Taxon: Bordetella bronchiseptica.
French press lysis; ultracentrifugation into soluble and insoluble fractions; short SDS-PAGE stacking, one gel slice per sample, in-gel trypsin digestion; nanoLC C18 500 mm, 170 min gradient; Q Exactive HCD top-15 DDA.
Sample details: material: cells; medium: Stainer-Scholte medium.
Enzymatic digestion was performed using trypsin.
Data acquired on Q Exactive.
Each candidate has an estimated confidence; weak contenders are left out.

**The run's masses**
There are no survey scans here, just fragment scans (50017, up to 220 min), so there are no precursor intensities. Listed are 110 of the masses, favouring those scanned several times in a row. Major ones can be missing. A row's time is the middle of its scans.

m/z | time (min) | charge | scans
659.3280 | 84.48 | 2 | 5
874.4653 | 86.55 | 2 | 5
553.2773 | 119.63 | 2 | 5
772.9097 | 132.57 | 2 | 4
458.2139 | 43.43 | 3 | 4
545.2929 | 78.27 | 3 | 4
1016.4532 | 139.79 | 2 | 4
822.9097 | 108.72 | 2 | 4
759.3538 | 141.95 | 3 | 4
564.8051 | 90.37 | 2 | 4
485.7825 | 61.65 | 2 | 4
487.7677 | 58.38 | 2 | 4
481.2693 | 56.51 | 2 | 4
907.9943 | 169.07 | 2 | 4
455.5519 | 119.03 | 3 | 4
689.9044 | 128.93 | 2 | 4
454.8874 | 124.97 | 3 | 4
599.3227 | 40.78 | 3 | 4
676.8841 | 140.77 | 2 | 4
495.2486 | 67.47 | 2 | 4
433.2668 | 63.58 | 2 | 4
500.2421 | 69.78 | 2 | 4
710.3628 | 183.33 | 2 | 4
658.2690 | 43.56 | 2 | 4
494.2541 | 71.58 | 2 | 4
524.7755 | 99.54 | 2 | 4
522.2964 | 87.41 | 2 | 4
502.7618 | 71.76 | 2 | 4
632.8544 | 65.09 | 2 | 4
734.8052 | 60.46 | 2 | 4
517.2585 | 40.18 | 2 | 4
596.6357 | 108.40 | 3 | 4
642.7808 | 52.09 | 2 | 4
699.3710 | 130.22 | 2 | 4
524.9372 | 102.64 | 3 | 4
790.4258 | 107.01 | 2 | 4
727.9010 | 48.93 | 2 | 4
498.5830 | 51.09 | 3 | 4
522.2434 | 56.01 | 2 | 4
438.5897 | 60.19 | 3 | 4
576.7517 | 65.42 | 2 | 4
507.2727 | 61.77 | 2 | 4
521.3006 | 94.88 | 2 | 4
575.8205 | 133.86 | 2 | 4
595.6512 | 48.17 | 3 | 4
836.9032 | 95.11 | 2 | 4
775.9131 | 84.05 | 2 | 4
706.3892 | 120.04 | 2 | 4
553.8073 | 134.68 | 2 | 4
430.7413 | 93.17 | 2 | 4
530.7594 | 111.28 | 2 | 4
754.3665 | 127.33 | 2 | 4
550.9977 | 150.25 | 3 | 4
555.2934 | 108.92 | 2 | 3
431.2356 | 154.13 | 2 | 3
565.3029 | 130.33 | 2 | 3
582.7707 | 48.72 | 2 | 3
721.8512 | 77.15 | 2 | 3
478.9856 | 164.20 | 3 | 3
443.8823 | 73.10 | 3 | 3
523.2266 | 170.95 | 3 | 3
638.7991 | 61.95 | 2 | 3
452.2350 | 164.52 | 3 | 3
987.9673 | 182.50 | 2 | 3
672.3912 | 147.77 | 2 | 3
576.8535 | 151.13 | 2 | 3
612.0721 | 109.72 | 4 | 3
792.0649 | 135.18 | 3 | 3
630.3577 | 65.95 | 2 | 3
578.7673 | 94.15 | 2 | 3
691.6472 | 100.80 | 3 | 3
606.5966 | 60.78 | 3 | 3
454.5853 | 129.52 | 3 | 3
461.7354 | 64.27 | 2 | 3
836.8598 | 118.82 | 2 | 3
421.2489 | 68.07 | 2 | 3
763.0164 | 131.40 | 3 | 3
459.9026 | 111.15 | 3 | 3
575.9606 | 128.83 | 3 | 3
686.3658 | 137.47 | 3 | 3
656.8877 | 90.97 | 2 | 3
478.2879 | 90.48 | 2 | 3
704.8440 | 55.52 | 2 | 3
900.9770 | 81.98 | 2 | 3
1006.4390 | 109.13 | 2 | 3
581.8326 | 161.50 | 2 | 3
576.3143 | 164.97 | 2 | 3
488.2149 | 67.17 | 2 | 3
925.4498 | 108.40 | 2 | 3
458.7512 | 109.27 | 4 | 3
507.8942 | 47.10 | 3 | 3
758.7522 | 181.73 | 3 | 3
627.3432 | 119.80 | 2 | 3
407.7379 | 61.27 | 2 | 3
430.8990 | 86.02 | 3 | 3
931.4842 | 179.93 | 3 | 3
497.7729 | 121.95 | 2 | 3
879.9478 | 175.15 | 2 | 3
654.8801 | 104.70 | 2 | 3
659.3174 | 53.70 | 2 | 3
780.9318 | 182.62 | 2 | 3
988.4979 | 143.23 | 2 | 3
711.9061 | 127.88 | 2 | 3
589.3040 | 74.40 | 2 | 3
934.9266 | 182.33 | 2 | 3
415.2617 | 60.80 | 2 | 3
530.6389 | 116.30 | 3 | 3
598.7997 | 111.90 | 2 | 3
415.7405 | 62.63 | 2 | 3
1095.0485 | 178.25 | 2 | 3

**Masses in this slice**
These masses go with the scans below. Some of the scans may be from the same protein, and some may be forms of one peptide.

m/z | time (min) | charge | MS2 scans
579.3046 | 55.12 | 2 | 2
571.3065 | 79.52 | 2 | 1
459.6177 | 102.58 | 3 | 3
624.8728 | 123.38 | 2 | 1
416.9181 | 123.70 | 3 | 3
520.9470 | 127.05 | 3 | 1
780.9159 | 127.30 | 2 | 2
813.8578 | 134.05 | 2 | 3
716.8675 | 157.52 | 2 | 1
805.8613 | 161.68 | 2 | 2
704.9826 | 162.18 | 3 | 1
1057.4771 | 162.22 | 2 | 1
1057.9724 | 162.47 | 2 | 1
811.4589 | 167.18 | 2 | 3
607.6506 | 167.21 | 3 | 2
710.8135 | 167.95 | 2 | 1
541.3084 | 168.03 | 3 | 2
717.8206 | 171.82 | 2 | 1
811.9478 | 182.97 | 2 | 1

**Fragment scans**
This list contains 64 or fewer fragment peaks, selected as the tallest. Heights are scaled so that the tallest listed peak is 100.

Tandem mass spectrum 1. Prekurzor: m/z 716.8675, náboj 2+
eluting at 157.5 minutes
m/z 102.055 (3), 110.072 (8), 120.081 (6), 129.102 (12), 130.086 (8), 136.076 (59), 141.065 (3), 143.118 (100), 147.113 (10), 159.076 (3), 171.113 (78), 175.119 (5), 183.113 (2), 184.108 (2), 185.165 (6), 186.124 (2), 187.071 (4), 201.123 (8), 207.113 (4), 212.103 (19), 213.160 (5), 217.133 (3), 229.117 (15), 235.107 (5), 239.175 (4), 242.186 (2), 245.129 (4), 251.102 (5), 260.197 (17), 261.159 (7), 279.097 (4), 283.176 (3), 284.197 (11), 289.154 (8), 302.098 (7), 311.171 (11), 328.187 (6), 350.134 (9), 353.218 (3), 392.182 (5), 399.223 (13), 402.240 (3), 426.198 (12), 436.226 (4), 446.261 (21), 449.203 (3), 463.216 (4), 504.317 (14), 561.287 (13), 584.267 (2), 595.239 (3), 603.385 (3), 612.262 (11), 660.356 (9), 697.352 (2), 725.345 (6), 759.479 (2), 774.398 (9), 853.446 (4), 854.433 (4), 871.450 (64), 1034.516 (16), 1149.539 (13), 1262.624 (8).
Marked peaks:
147.113 → y1 +K
260.197 → y2 +L
446.261 → y4 +GE
561.287 → y5 +D
660.356 → y6 +V
774.398 → y7 +N
871.450 → y8 +P
436.226 → y8++
1034.516 → y9 +Y
1149.539 → y10 +D
1262.624 → y11 +L
171.113 → b2 +AV
284.197 → b3 +L
399.223 → b4 +D
129.102 → y1-H2O
130.086 → y1-NH3
242.186 → y2-H2O
853.446 → y8-H2O
854.433 → b8-H2O
143.118 → a2
159.076 → internal-GE-CO
184.108 → internal-PN-CO
185.165 → internal-VL-CO
187.071 → internal-GE
201.123 → internal-LD-CO
212.103 → internal-PN
213.160 → internal-VL
229.117 → internal-LD
251.102 → internal-DY-CO
279.097 → internal-DY
302.098 → internal-DGE
311.171 → internal-PNV
328.187 → internal-VLD
392.182 → internal-LDY
426.198 → internal-PNVD
612.262 → internal-PNVDGE
102.055 → imm. E
136.076 → imm. Y
Candidates, best first:
1) AVLDYPNVDGELK	near certain, 99%

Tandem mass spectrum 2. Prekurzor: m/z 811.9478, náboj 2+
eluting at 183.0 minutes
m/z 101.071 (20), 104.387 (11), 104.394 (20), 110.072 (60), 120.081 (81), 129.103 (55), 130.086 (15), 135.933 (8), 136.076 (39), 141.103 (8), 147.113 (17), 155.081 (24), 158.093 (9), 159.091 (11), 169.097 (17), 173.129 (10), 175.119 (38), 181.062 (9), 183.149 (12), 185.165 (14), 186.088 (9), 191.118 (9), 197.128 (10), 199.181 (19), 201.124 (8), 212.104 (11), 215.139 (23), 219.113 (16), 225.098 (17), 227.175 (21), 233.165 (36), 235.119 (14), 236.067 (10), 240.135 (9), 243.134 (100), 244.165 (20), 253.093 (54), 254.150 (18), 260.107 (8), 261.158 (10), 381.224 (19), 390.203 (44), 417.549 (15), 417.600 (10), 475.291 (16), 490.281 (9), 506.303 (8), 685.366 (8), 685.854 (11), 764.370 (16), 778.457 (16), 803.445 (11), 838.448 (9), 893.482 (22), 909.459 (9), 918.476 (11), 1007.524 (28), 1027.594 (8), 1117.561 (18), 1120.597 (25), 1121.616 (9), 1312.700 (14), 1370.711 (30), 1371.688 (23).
Marked peaks:
147.113 → y1 +K
244.165 → y2 +P
381.224 → y3 +H
778.457 → y7
893.482 → y8 +N[Deamidated]
1007.524 → y9 +N
243.134 → b2 +LE
390.203 → b3 +F
129.103 → y1-H2O
130.086 → y1-NH3
215.139 → a2
110.072 → imm. H
120.081 → imm. F
Candidates, best first:
1) LEFIINN[Deamidated]NIGIHPK	near certain, 98%

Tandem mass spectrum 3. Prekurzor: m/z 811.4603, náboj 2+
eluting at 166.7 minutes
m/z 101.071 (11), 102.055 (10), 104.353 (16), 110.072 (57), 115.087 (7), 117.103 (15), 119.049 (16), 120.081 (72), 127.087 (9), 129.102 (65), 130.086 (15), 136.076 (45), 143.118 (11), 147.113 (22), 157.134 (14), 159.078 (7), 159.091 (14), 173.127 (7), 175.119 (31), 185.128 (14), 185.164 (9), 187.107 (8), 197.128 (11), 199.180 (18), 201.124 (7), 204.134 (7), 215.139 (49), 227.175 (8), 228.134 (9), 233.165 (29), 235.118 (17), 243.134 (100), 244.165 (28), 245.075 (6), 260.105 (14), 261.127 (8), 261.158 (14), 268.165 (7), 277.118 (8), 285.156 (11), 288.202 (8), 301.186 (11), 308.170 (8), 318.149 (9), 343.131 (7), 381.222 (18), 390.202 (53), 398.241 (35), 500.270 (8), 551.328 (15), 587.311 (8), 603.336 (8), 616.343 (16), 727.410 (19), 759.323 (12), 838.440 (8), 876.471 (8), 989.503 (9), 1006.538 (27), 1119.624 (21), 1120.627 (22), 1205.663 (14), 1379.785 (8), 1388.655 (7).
Relative to scan 2, this peptide measures about 0.98 Da lighter. The peaks in common include that scan's b2, b3, y1, y2 and y3. Shifted by that mass: scan 2's y9 to 1006.538.
Marked peaks:
147.113 → y1 +K
244.165 → y2 +P
381.222 → y3 +H
551.328 → y5 +GI
1006.538 → y9
1119.624 → y10 +I
1379.785 → y12 +FI
243.134 → b2 +LE
390.202 → b3 +F
129.102 → y1-H2O
130.086 → y1-NH3
989.503 → y9-NH3
215.139 → a2
199.180 → internal-II-CO
227.175 → internal-II
228.134 → internal-IN
233.165 → internal-FI-CO
235.118 → internal-HP
261.158 → internal-FI
277.118 → internal-EF
285.156 → internal-NIG
308.170 → internal-GIH
398.241 → internal-NIGI
102.055 → imm. E
110.072 → imm. H
120.081 → imm. F
1120.627 → y10 isotope
Candidates, best first:
1) LEFIINNNIGIHPK	near certain, 99%

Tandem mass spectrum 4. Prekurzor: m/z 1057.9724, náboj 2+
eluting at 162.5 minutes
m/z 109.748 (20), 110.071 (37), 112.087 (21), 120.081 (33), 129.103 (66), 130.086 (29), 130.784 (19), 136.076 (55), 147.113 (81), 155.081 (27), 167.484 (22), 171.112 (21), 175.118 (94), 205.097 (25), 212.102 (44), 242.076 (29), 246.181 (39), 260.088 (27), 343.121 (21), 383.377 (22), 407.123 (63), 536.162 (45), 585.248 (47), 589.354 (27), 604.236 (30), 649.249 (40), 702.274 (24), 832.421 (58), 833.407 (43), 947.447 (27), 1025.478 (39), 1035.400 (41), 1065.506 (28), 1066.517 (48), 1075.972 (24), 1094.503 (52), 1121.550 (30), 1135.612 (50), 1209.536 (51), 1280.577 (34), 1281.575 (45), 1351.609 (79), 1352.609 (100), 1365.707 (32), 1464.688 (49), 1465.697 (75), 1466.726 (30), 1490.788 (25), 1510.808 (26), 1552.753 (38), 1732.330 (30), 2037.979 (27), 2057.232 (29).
Marked peaks:
147.113 → y1 +K
246.181 → y2 +V
832.421 → y7
947.447 → y8 +D
1094.503 → y9 +F
1209.536 → y10 +D
1280.577 → y11 +A
1351.609 → y12 +A
1464.688 → y13 +L
260.088 → b3 +DSG
407.123 → b4 +M[Oxidation]
536.162 → b5 +E
649.249 → b6 +L
129.103 → y1-H2O
130.086 → y1-NH3
242.076 → b3-H2O
585.248 → b6-CH4SO
112.087 → imm. R-NH3
120.081 → imm. F
1281.575 → y11 isotope
1352.609 → y12 isotope
1465.697 → y13 isotope
Candidates, best first:
1) DSGM[Oxidation]ELLAADFDERDDAVK picked at isotope +2	near certain, 99%

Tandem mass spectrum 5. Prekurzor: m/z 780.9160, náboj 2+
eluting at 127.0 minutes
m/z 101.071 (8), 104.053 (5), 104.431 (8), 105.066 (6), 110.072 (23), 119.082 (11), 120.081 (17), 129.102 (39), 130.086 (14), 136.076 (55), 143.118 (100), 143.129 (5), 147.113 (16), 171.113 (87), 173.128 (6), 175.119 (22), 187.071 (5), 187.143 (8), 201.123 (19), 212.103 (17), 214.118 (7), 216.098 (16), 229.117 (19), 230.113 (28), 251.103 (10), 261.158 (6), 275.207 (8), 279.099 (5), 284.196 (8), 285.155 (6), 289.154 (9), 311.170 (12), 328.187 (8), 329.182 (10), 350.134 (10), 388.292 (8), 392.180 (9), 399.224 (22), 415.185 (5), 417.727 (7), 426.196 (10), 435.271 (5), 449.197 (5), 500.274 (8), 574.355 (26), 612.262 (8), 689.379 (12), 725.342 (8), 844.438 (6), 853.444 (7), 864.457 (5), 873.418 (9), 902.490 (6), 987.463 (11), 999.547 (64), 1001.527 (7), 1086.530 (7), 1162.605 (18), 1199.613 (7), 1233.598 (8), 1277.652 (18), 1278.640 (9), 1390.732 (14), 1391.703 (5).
Relative to scan 1, the neutral mass is about 128.10 Da heavier. Recurring here: scan 1's b2, b3, b4 and y1. Shifted by that mass: scan 1's y2 to 388.292 (y3 here), y4 to 574.355 (y5 here), y5 to 689.379 (y6 here), y7 to 902.490 (y8 here), y8 to 999.547 (y9 here).
Marked peaks:
147.113 → y1 +K
275.207 → y2 +K
388.292 → y3 +L
574.355 → y5 +GE
689.379 → y6 +D
902.490 → y8 +NV
999.547 → y9 +P
500.274 → y9++
1162.605 → y10 +Y
1277.652 → y11 +D
1390.732 → y12 +L
171.113 → b2 +AV
284.196 → b3 +L
399.224 → b4 +D
987.463 → b9
129.102 → y1-H2O
130.086 → y1-NH3
143.118 → a2
187.071 → internal-GE
201.123 → internal-LD-CO
212.103 → internal-PN
214.118 → internal-NV
229.117 → internal-LD
251.103 → internal-DY-CO
279.099 → internal-DY
311.170 → internal-PNV
328.187 → internal-VLD
392.180 → internal-LDY
415.185 → internal-DGEL
426.196 → internal-PNVD
612.262 → internal-PNVDGE
136.076 → imm. Y
Candidates, best first:
1) AVLDYPNVDGELKK	near certain, 99%
Apparently also in the isolation window: TQVFVNHEGDLFR/2 at m/z 781.39, with y1 175.119, b2 230.113, b3 329.182, y3 435.271, y7 873.418, y9 1086.530, y10 1233.598

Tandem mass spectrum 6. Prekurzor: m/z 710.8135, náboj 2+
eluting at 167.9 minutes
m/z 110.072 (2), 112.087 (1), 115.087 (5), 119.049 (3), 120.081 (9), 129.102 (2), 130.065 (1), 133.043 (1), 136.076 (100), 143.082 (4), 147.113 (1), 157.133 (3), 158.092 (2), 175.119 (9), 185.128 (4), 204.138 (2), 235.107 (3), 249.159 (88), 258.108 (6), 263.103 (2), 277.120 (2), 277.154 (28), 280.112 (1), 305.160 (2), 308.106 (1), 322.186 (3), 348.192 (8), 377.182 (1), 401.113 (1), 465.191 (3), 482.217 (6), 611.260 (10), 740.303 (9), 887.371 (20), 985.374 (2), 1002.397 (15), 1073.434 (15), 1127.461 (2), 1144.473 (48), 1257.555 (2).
Marked peaks:
175.119 → y1 +R
322.186 → y2 +F
482.217 → y3 +C[Carbamidomethyl]
611.260 → y4 +E
740.303 → y5 +E
887.371 → y6 +F
1002.397 → y7 +D
1073.434 → y8 +A
1144.473 → y9 +A
1257.555 → y10 +I
277.154 → b2 +YI
348.192 → b3 +A
158.092 → y1-NH3
305.160 → y2-NH3
465.191 → y3-NH3
985.374 → y7-NH3
249.159 → a2
115.087 → internal-AA-CO
143.082 → internal-AA
157.133 → internal-IA-CO
185.128 → internal-IA
235.107 → internal-DF-CO
258.108 → internal-AAD
263.103 → internal-DF
277.120 → internal-FE
280.112 → internal-C[Carbamidomethyl]F-CO
308.106 → internal-C[Carbamidomethyl]F
112.087 → imm. R-NH3
120.081 → imm. F
133.043 → imm. C(cam)
136.076 → imm. Y
Candidates, best first:
1) YIAADFEEC[Carbamidomethyl]FR	near certain, 99%

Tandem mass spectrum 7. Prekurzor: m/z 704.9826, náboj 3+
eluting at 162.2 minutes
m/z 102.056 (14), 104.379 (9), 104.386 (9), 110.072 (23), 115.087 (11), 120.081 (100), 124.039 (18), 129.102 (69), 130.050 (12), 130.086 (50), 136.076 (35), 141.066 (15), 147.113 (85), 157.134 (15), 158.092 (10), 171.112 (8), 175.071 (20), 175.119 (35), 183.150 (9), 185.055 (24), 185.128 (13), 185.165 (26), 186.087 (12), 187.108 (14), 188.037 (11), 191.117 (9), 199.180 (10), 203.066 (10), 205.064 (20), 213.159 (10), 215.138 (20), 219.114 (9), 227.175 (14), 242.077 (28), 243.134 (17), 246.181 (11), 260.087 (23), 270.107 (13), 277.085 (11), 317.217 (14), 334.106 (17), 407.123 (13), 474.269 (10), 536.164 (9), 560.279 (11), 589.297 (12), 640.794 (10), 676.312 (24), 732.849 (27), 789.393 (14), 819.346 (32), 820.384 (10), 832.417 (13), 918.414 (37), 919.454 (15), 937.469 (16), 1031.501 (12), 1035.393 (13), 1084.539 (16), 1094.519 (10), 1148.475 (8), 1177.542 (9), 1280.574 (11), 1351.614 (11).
Marked peaks:
147.113 → y1 +K
246.181 → y2 +V
317.217 → y3 +A
832.417 → y7
1094.519 → y9 +FD
1280.574 → y11 +AD
640.794 → y11++
1351.614 → y12 +A
676.312 → y12++
732.849 → y13++ +L
789.393 → y14++ +L
203.066 → b2 +DS
260.087 → b3 +G
407.123 → b4 +M[Oxidation]
536.164 → b5 +E
129.102 → y1-H2O
130.086 → y1-NH3
185.055 → b2-H2O
242.077 → b3-H2O
175.071 → a2
157.134 → internal-LA-CO
171.112 → internal-AV
185.128 → internal-LA
199.180 → internal-LL-CO
205.064 → internal-GM[Oxidation]
215.138 → internal-EL-CO
227.175 → internal-LL
243.134 → internal-EL
277.085 → internal-M[Oxidation]E
334.106 → internal-GM[Oxidation]E
102.056 → imm. E
120.081 → imm. F
Candidates, best first:
1) DSGM[Oxidation]ELLAADFDERDDAVK	near certain, 99%
Apparently also in the isolation window: NTPHLSSTVFIVDDDEAVR/3 at m/z 705.68, with y1 175.119, y4 474.269, y5 589.297, y7 819.346, y8 918.414, b9 937.469, y9 1031.501, b10 1084.539

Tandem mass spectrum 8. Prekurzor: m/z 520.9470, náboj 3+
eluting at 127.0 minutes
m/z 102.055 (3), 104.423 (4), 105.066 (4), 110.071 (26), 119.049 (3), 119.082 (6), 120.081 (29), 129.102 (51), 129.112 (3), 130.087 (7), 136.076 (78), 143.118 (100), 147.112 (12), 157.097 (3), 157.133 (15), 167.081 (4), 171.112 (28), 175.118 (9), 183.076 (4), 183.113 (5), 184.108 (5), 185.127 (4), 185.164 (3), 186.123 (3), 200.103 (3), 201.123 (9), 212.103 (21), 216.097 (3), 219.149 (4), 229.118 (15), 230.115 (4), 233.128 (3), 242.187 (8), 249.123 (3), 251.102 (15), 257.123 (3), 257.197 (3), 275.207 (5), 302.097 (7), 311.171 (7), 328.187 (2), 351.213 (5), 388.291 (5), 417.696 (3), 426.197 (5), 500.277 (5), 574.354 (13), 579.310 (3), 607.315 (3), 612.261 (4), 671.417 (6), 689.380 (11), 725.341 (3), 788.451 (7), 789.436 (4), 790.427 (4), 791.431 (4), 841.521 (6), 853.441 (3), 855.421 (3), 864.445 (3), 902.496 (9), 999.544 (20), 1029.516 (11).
Same neutral mass as scan 5, at another charge and at about the same time. Shared peaks include scan 5's y1, y2, y3, y5, y6, y8, y9 and y9++.
Marked peaks:
147.112 → y1 +K
275.207 → y2 +K
388.291 → y3 +L
574.354 → y5 +GE
689.380 → y6 +D
788.451 → y7 +V
902.496 → y8 +N
999.544 → y9 +P
500.277 → y9++
171.112 → b2 +AV
129.102 → y1-H2O
130.087 → y1-NH3
257.197 → y2-H2O
855.421 → b8-NH3
143.118 → a2
184.108 → internal-PN-CO
201.123 → internal-LD-CO
212.103 → internal-PN
229.118 → internal-LD
242.187 → internal-LK
302.097 → internal-DGE
311.171 → internal-PNV
328.187 → internal-VLD
426.197 → internal-PNVD
612.261 → internal-PNVDGE
102.055 → imm. E
136.076 → imm. Y
Candidates, best first:
1) AVLDYPNVDGELKK	near certain, 99%

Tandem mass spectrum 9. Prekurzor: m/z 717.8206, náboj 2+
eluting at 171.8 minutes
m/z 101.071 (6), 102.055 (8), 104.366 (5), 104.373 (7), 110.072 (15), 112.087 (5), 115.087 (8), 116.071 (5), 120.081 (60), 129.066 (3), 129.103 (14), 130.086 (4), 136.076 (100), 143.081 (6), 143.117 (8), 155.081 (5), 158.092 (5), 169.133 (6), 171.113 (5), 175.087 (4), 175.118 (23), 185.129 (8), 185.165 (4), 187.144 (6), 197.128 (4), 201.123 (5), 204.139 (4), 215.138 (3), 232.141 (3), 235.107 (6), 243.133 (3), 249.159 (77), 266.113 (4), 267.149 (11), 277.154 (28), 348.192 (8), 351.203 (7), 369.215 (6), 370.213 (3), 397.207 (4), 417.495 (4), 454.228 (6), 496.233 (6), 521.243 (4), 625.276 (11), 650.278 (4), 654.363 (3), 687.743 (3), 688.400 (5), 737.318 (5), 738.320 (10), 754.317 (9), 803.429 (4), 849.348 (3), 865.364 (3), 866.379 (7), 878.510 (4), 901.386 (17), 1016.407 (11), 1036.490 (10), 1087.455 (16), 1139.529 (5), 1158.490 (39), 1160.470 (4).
Relative to scan 6, this peptide measures about 14.01 Da heavier. Recurring here: that scan's b2, b3 and y1. Moved by the same mass: scan 6's y3 to 496.233, y4 to 625.276, y5 to 754.317, y6 to 901.386, y7 to 1016.407.
Marked peaks:
175.118 → y1 +R
496.233 → y3 +C[Propionamide]F
625.276 → y4 +E
754.317 → y5 +E
901.386 → y6 +F
1016.407 → y7 +D
1087.455 → y8 +A
1158.490 → y9 +A
277.154 → b2 +YI
348.192 → b3 +A
158.092 → y1-NH3
249.159 → a2
115.087 → internal-AA-CO
143.081 → internal-AA
185.129 → internal-IA
102.055 → imm. E
112.087 → imm. R-NH3
120.081 → imm. F
136.076 → imm. Y
Candidates, best first:
1) YIAADFEEC[Propionamide]FR	likely, 75%

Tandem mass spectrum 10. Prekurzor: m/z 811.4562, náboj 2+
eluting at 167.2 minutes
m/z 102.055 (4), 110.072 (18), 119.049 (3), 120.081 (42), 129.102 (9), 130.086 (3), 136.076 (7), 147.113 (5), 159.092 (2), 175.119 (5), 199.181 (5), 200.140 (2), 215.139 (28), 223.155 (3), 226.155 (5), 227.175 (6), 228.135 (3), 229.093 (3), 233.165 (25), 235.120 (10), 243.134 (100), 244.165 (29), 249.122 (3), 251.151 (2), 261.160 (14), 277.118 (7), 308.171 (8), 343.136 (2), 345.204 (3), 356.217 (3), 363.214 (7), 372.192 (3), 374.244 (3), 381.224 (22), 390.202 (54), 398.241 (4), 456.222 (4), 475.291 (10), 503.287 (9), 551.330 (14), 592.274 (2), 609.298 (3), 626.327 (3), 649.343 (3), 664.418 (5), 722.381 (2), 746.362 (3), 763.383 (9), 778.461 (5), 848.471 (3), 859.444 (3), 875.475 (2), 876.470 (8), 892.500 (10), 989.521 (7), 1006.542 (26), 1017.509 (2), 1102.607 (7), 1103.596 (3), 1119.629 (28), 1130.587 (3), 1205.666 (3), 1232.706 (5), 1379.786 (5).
Same precursor as scan 3. The peaks in common include scan 3's b3, y1, y2, y3, y5, y9, y10 and y12.
Marked peaks:
147.113 → y1 +K
244.165 → y2 +P
381.224 → y3 +H
551.330 → y5 +GI
664.418 → y6 +I
778.461 → y7 +N
892.500 → y8 +N
1006.542 → y9 +N
1119.629 → y10 +I
1232.706 → y11 +I
1379.786 → y12 +F
243.134 → b2 +LE
390.202 → b3 +F
503.287 → b4 +I
129.102 → y1-H2O
130.086 → y1-NH3
226.155 → y2-H2O
363.214 → y3-H2O
875.475 → y8-NH3
989.521 → y9-NH3
1102.607 → y10-NH3
372.192 → b3-H2O
215.139 → a2
475.291 → a4
199.181 → internal-II-CO
200.140 → internal-IN-CO
223.155 → internal-IH-CO
227.175 → internal-II
228.135 → internal-IN
229.093 → internal-NN
233.165 → internal-FI-CO
235.120 → internal-HP
249.122 → internal-EF-CO
251.151 → internal-IH
261.160 → internal-FI
277.118 → internal-EF
308.171 → internal-GIH
343.136 → internal-NNN
374.244 → internal-FII
398.241 → internal-NIGI
456.222 → internal-INNN
102.055 → imm. E
110.072 → imm. H
120.081 → imm. F
Candidates, best first:
1) LEFIINNNIGIHPK	near certain, 99%

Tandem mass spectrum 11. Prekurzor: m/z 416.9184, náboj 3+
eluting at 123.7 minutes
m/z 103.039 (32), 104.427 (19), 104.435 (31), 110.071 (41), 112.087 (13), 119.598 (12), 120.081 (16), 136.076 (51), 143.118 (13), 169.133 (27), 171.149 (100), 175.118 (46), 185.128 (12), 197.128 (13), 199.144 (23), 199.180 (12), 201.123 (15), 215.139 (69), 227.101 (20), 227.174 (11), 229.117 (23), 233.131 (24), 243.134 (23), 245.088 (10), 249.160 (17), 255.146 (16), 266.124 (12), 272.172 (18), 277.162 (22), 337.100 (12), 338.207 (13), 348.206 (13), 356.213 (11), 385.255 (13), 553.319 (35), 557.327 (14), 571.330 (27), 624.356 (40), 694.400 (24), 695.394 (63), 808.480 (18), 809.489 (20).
Marked peaks:
175.118 → y1 +R
553.319 → y5
277.162 → y5++
624.356 → y6 +A
695.394 → y7 +A
808.480 → y8 +L
199.144 → b2 +VV
171.149 → a2
266.124 → internal-AHG
110.071 → imm. H
112.087 → imm. R-NH3
Candidates, best first:
1) VVELLAAHGLAR	near certain, 99%

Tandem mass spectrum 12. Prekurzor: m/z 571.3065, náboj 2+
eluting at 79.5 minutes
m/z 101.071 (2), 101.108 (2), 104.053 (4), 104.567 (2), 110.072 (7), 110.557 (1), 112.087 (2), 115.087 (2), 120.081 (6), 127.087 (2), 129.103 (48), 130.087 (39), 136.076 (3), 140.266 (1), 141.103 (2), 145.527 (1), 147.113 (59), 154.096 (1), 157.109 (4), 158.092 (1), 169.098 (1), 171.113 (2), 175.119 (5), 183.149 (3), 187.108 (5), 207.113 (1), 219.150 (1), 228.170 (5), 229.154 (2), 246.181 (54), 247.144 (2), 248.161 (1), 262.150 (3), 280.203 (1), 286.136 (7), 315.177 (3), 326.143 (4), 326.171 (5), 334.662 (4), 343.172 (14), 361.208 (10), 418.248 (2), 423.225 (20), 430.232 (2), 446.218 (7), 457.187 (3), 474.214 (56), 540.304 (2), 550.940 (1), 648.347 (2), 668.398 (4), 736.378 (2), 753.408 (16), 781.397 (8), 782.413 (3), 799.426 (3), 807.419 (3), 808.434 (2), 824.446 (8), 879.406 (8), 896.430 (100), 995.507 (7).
Marked peaks:
147.113 → y1 +K
246.181 → y2 +V
361.208 → y3 +D
668.398 → y6 +PPI
343.172 → b3 +RGE
474.214 → b4 +M
286.136 → b5++ +P
334.662 → b6++ +P
781.397 → b7 +I
896.430 → b8 +D
995.507 → b9 +V
129.103 → y1-H2O
130.087 → y1-NH3
228.170 → y2-H2O
229.154 → y2-NH3
782.413 → y7-NH3
326.143 → b3-NH3
457.187 → b4-NH3
879.406 → b8-NH3
315.177 → a3
446.218 → a4
753.408 → a7
326.171 → internal-PID
423.225 → internal-PPID
101.108 → imm. K
104.053 → imm. M
112.087 → imm. R-NH3
Candidates, best first:
1) RGEMPPIDVK	near certain, 99%

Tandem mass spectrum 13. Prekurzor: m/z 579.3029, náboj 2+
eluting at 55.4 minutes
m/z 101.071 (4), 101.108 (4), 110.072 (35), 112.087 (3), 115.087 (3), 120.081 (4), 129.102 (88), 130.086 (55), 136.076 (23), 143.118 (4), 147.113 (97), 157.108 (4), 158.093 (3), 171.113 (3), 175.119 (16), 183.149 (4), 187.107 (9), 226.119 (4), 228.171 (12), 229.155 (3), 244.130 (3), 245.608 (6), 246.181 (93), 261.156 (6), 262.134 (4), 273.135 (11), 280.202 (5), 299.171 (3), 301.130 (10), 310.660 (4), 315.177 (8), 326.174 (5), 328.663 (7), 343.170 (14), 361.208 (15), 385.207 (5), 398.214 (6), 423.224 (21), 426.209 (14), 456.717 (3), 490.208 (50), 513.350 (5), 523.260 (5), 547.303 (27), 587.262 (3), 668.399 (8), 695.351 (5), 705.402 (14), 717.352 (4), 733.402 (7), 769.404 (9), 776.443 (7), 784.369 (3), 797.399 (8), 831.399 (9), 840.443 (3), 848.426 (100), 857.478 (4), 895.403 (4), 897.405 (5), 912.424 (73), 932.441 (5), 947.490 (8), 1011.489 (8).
Compared with scan 12, the neutral mass is about 15.99 Da heavier. The peaks in common include scan 12's b3, y1, y2, y3 and y6. Shifted by that mass: that scan's b4 to 490.208, b7 to 797.399, b8 to 912.424, b9 to 1011.489.
Marked peaks:
147.113 → y1 +K
246.181 → y2 +V
361.208 → y3 +D
668.399 → y6 +PPI
343.170 → b3 +RGE
490.208 → b4 +M[Oxidation]
587.262 → b5 +P
797.399 → b7 +PI
912.424 → b8 +D
456.717 → b8++
1011.489 → b9 +V
129.102 → y1-H2O
130.086 → y1-NH3
228.171 → y2-H2O
229.155 → y2-NH3
426.209 → b4-CH4SO
523.260 → b5-CH4SO
733.402 → b7-CH4SO
848.426 → b8-CH4SO
895.403 → b8-NH3
947.490 → b9-CH4SO
315.177 → a3
769.404 → a7
547.303 → precursor-CH4SO++
423.224 → internal-PPID
101.108 → imm. K
112.087 → imm. R-NH3
Candidates, best first:
1) RGEM[Oxidation]PPIDVK	near certain, 99%

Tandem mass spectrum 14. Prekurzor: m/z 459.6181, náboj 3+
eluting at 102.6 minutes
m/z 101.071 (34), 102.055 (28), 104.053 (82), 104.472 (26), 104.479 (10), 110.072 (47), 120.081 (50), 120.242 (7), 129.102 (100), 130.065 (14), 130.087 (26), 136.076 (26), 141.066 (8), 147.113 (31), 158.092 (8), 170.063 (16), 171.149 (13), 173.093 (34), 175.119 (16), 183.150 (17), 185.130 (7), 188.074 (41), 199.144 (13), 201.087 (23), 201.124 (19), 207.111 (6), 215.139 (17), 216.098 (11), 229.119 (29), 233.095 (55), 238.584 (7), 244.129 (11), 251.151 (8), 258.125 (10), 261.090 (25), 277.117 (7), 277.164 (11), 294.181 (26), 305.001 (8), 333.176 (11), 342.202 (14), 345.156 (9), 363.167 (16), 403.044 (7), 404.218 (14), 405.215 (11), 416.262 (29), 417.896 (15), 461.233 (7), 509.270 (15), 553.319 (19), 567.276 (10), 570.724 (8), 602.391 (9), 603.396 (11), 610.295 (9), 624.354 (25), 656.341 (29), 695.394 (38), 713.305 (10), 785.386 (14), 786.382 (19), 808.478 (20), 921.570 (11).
Compared with scan 11, this peptide measures about 128.10 Da heavier. Shared peaks include scan 11's y1, y5, y5++, y6, y7 and y8.
Marked peaks:
175.119 → y1 +R
416.262 → y4 +GLA
553.319 → y5 +H
277.164 → y5++
624.354 → y6 +A
695.394 → y7 +A
808.478 → y8 +L
921.570 → y9 +L
158.092 → y1-NH3
102.055 → imm. E
110.072 → imm. H
Candidates, best first:
1) KVVELLAAHGLAR	near certain, 99%

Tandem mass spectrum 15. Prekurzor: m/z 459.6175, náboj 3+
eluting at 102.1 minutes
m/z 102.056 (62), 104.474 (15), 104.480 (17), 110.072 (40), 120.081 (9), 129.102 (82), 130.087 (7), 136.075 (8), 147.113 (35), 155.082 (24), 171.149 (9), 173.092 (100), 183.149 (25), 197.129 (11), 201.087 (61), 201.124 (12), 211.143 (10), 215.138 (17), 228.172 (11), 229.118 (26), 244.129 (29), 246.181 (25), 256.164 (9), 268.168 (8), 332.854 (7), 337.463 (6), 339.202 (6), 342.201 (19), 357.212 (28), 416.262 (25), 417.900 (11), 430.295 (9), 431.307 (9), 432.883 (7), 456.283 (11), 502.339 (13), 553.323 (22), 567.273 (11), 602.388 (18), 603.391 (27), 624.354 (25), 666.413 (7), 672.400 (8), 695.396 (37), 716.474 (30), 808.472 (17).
Same precursor as scan 14. The peaks in common include that scan's y4, y5, y6, y7 and y8.
Marked peaks:
416.262 → y4
553.323 → y5 +H
624.354 → y6 +A
695.396 → y7 +A
808.472 → y8 +L
228.172 → b2 +KV
456.283 → b4 +VE
211.143 → b2-NH3
102.056 → imm. E
110.072 → imm. H
Candidates, best first:
1) KVVELLAAHGLAR	near certain, 99%

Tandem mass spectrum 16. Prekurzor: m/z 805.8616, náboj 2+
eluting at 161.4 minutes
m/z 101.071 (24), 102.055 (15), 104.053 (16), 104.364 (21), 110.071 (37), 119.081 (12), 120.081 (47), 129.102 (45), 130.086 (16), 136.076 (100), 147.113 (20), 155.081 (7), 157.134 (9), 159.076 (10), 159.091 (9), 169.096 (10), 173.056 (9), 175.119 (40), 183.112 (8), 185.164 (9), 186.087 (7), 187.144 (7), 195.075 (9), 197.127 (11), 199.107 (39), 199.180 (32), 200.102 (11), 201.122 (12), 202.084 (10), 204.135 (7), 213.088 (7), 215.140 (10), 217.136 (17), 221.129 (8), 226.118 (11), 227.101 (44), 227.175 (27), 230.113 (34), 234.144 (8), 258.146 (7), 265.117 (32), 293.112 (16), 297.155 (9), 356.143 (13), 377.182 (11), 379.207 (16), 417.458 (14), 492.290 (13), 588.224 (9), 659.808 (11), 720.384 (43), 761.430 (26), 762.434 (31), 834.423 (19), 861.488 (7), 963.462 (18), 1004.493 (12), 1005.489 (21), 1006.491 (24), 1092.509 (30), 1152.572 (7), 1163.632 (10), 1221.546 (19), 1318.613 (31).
Marked peaks:
175.119 → y1 +R
379.207 → y3 +GF
492.290 → y4 +L
720.384 → y6 +PM
834.423 → y7 +N
963.462 → y8 +E
1092.509 → y9 +E
1221.546 → y10 +E
1318.613 → y11 +P
659.808 → y11++
293.112 → b2 +YE
265.117 → a2
356.143 → internal-EPE
102.055 → imm. E
104.053 → imm. M
120.081 → imm. F
136.076 → imm. Y
Candidates, best first:
1) YEPEEENPMLGFR	near certain, 99%

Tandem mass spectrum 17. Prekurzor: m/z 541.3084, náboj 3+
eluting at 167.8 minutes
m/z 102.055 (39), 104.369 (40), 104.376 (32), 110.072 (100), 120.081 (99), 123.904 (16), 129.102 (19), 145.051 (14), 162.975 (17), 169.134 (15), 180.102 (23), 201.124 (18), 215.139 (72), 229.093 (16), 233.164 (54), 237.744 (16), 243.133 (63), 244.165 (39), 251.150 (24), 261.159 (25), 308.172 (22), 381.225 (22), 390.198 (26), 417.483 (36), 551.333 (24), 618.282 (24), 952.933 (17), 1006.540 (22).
Same neutral mass as scan 3, at another charge. Recurring here: that scan's b2, b3, y2, y3, y5 and y9.
Marked peaks:
244.165 → y2 +PK
381.225 → y3 +H
551.333 → y5 +GI
1006.540 → y9
243.133 → b2 +LE
390.198 → b3 +F
129.102 → y1-H2O
215.139 → a2
229.093 → internal-NN
233.164 → internal-FI-CO
251.150 → internal-IH
261.159 → internal-FI
308.172 → internal-GIH
102.055 → imm. E
110.072 → imm. H
120.081 → imm. F
Candidates, best first:
1) LEFIINNNIGIHPK	very likely, 90%

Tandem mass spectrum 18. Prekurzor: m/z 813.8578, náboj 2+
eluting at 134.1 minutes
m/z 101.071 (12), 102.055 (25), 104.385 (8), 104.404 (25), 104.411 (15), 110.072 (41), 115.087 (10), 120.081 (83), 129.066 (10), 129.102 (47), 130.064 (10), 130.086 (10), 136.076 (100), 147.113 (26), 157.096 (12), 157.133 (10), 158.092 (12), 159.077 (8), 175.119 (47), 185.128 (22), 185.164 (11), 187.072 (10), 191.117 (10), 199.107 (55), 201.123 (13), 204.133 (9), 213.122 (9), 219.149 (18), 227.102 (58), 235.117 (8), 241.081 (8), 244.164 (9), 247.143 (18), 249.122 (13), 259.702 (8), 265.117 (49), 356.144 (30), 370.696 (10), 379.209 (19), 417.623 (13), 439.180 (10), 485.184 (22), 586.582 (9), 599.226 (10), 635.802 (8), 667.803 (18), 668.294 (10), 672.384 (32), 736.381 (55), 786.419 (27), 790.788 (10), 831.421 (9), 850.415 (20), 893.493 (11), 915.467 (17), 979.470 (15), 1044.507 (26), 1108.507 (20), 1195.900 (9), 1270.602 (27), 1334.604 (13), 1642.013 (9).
Compared with scan 16, the neutral mass is about 15.99 Da heavier. Shared peaks include scan 16's y1 and y3. Moved by the same mass, divided by the ion's charge: scan 16's y6 to 736.381, y8 to 979.470, y9 to 1108.507, y11 to 1334.604, y11++ to 667.803.
Marked peaks:
175.119 → y1 +R
379.209 → y3 +GF
736.381 → y6 +PM[Oxidation]L
979.470 → y8 +EN
1108.507 → y9 +E
1334.604 → y11 +PE
667.803 → y11++
158.092 → y1-NH3
672.384 → y6-CH4SO
915.467 → y8-CH4SO
1044.507 → y9-CH4SO
1270.602 → y11-CH4SO
635.802 → y11-CH4SO++
265.117 → a2
356.144 → internal-EPE
485.184 → internal-EPEE
599.226 → internal-PEEEN
102.055 → imm. E
120.081 → imm. F
136.076 → imm. Y
Candidates, best first:
1) YEPEEENPM[Oxidation]LGFR	near certain, 99%

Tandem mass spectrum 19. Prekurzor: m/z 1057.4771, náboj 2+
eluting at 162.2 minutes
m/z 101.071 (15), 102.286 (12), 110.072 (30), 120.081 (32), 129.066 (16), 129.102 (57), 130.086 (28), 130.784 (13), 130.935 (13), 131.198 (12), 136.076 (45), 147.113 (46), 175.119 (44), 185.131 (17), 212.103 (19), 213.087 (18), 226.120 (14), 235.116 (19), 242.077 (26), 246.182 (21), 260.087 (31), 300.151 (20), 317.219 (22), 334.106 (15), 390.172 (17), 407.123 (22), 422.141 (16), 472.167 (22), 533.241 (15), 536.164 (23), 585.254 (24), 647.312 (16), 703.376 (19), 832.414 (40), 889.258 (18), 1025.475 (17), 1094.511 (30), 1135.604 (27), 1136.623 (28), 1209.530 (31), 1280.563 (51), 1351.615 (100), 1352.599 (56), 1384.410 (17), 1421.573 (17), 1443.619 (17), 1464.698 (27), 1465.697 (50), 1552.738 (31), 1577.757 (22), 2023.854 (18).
Marked peaks:
147.113 → y1 +K
246.182 → y2 +V
317.219 → y3 +A
703.376 → y6 +RDD
832.414 → y7 +E
1094.511 → y9 +FD
1209.530 → y10 +D
1280.563 → y11 +A
1351.615 → y12 +A
1464.698 → y13 +L
1577.757 → y14 +L
260.087 → b3 +DSG
407.123 → b4 +M[Oxidation]
536.164 → b5 +E
129.102 → y1-H2O
130.086 → y1-NH3
242.077 → b3-H2O
472.167 → b5-CH4SO
585.254 → b6-CH4SO
334.106 → internal-GM[Oxidation]E
120.081 → imm. F
1465.697 → y13 isotope
Candidates, best first:
1) DSGM[Oxidation]ELLAADFDERDDAVK picked at isotope +1	near certain, 99%

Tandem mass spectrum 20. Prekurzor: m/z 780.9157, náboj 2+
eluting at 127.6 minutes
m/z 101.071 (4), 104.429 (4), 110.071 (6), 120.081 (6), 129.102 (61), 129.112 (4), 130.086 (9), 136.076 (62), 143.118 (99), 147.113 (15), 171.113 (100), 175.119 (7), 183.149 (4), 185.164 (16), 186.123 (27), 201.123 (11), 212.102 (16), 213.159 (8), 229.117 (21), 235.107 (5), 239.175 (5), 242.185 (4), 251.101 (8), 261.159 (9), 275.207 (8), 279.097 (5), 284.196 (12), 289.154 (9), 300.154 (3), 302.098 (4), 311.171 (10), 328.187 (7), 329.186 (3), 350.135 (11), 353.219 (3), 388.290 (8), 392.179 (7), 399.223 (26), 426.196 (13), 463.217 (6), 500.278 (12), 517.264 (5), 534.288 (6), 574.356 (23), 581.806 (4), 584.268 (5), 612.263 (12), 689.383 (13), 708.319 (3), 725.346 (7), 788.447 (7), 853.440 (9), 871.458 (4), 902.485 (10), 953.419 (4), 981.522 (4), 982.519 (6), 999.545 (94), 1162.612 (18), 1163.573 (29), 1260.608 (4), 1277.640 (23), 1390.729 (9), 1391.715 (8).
Same precursor as scan 5. Shared peaks include that scan's y5, y6, y8, y9, y9++, y10, y11 and y12.
Marked peaks:
147.113 → y1 +K
275.207 → y2 +K
388.290 → y3 +L
574.356 → y5 +GE
689.383 → y6 +D
788.447 → y7 +V
902.485 → y8 +N
999.545 → y9 +P
500.278 → y9++
1162.612 → y10 +Y
581.806 → y10++
1277.640 → y11 +D
1390.729 → y12 +L
171.113 → b2 +AV
284.196 → b3 +L
399.223 → b4 +D
129.102 → y1-H2O
130.086 → y1-NH3
981.522 → y9-H2O
982.519 → y9-NH3
1260.608 → y11-NH3
143.118 → a2
185.164 → internal-VL-CO
201.123 → internal-LD-CO
212.102 → internal-PN
213.159 → internal-VL
229.117 → internal-LD
242.185 → internal-LK
251.101 → internal-DY-CO
279.097 → internal-DY
300.154 → internal-GEL
302.098 → internal-DGE
311.171 → internal-PNV
328.187 → internal-VLD
392.179 → internal-LDY
426.196 → internal-PNVD
612.263 → internal-PNVDGE
136.076 → imm. Y
Candidates, best first:
1) AVLDYPNVDGELKK	near certain, 99%

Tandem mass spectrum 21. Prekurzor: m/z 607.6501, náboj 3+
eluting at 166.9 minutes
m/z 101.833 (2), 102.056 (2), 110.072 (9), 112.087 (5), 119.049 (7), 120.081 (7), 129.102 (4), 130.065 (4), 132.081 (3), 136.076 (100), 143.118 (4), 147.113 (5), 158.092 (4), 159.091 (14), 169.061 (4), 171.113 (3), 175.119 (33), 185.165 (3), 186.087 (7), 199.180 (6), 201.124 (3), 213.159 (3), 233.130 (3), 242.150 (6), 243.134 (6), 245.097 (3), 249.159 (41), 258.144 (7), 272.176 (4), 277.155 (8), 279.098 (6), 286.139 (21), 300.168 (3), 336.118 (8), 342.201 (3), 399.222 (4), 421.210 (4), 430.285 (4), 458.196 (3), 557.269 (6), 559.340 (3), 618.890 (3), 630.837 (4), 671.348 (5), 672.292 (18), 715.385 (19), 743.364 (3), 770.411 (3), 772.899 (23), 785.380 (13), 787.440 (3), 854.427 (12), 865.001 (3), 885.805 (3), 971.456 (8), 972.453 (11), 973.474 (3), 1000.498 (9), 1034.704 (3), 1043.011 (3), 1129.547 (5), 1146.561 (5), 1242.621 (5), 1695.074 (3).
Marked peaks:
175.119 → y1 +R
430.285 → y3 +VR
787.440 → y6 +VEE
715.385 → y12++
772.899 → y13++ +D
854.427 → y14++ +Y
277.155 → b2 +IY
158.092 → y1-NH3
671.348 → y5-NH3
770.411 → y6-NH3
1000.498 → y8-NH3
1129.547 → y9-NH3
1242.621 → y10-NH3
249.159 → a2
143.118 → internal-GL-CO
171.113 → internal-GL
243.134 → internal-IE
279.098 → internal-YD
286.139 → internal-DGL
336.118 → internal-YDG
399.222 → internal-DGLI
102.056 → imm. E
112.087 → imm. R-NH3
136.076 → imm. Y
Candidates, best first:
1) IYDGLIETEVEEVRR	near certain, 99%

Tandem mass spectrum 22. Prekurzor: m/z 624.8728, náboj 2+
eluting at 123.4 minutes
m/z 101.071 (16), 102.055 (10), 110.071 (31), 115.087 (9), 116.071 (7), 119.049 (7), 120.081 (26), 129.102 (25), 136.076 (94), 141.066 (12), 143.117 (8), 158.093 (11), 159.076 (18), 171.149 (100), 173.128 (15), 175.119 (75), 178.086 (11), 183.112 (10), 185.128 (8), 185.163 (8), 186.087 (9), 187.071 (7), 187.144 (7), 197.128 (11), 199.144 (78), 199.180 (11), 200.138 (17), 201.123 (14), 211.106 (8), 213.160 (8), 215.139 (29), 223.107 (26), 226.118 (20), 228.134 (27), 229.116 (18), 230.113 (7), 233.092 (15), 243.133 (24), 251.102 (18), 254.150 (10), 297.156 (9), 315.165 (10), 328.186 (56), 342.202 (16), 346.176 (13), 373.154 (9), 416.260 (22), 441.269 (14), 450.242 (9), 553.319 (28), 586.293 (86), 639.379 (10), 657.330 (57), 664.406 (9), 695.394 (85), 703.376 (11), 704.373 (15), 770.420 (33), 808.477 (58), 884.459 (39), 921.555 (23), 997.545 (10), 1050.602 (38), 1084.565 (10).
Same neutral mass as scan 11, in a different charge state and at about the same time. The peaks in common include scan 11's b2, y1, y5, y7 and y8.
Marked peaks:
175.119 → y1 +R
416.260 → y4 +GLA
553.319 → y5 +H
695.394 → y7 +AA
808.477 → y8 +L
921.555 → y9 +L
1050.602 → y10 +E
199.144 → b2 +VV
328.186 → b3 +E
441.269 → b4 +L
158.093 → y1-NH3
171.149 → a2
185.128 → internal-LA
201.123 → internal-VE-CO
211.106 → internal-VE-H2O
215.139 → internal-EL-CO
229.116 → internal-VE
243.133 → internal-EL
342.202 → internal-VEL
102.055 → imm. E
110.071 → imm. H
Candidates, best first:
1) VVELLAAHGLAR	near certain, 99%
Apparently also in the isolation window: YSLNLAPQADR/2 at m/z 624.32, with b2 251.102, y5 586.293, y6 657.330, y8 884.459, y9 997.545

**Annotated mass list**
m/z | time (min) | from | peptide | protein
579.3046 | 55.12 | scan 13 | RGEM[Oxidation]PPIDVK | ppsA
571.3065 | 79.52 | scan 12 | RGEMPPIDVK | ppsA
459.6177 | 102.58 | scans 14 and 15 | KVVELLAAHGLAR | ppsA
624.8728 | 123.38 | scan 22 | VVELLAAHGLAR | ppsA
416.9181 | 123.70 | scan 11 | VVELLAAHGLAR | ppsA
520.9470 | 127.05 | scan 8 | AVLDYPNVDGELKK | ppsA
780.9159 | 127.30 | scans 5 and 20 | AVLDYPNVDGELKK | ppsA
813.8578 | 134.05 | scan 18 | YEPEEENPM[Oxidation]LGFR | ppsA
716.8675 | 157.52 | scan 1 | AVLDYPNVDGELK | ppsA
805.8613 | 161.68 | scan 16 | YEPEEENPMLGFR | ppsA
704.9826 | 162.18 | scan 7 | DSGM[Oxidation]ELLAADFDERDDAVK | ppsA
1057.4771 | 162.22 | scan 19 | DSGM[Oxidation]ELLAADFDERDDAVK picked at isotope +1 | ppsA
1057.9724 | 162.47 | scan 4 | DSGM[Oxidation]ELLAADFDERDDAVK picked at isotope +2 | ppsA
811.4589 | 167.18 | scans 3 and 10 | LEFIINNNIGIHPK | ppsA
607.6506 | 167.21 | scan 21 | IYDGLIETEVEEVRR | ppsA
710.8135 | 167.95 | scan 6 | YIAADFEEC[Carbamidomethyl]FR | ppsA
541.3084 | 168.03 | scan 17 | LEFIINNNIGIHPK | ppsA
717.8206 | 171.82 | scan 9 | YIAADFEEC[Propionamide]FR (uncertain) | ppsA, if the peptide is right
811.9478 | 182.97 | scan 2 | LEFIINN[Deamidated]NIGIHPK | ppsA

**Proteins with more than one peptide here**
- Scans 1, 2, 3, 4, 5, 6, 7, 8, 10, 11, 12, 13, 14, 15, 16, 17, 18, 19, 20, 21 and 22: 10 peptides of Phosphoenolpyruvate synthase (ppsA, A0A0H3LMN0). These scans cover residues 458-481, 508-535, 592-604, 609-619, 652-664 and 711-729 of its 787 residues. Scan 9 may belong here too.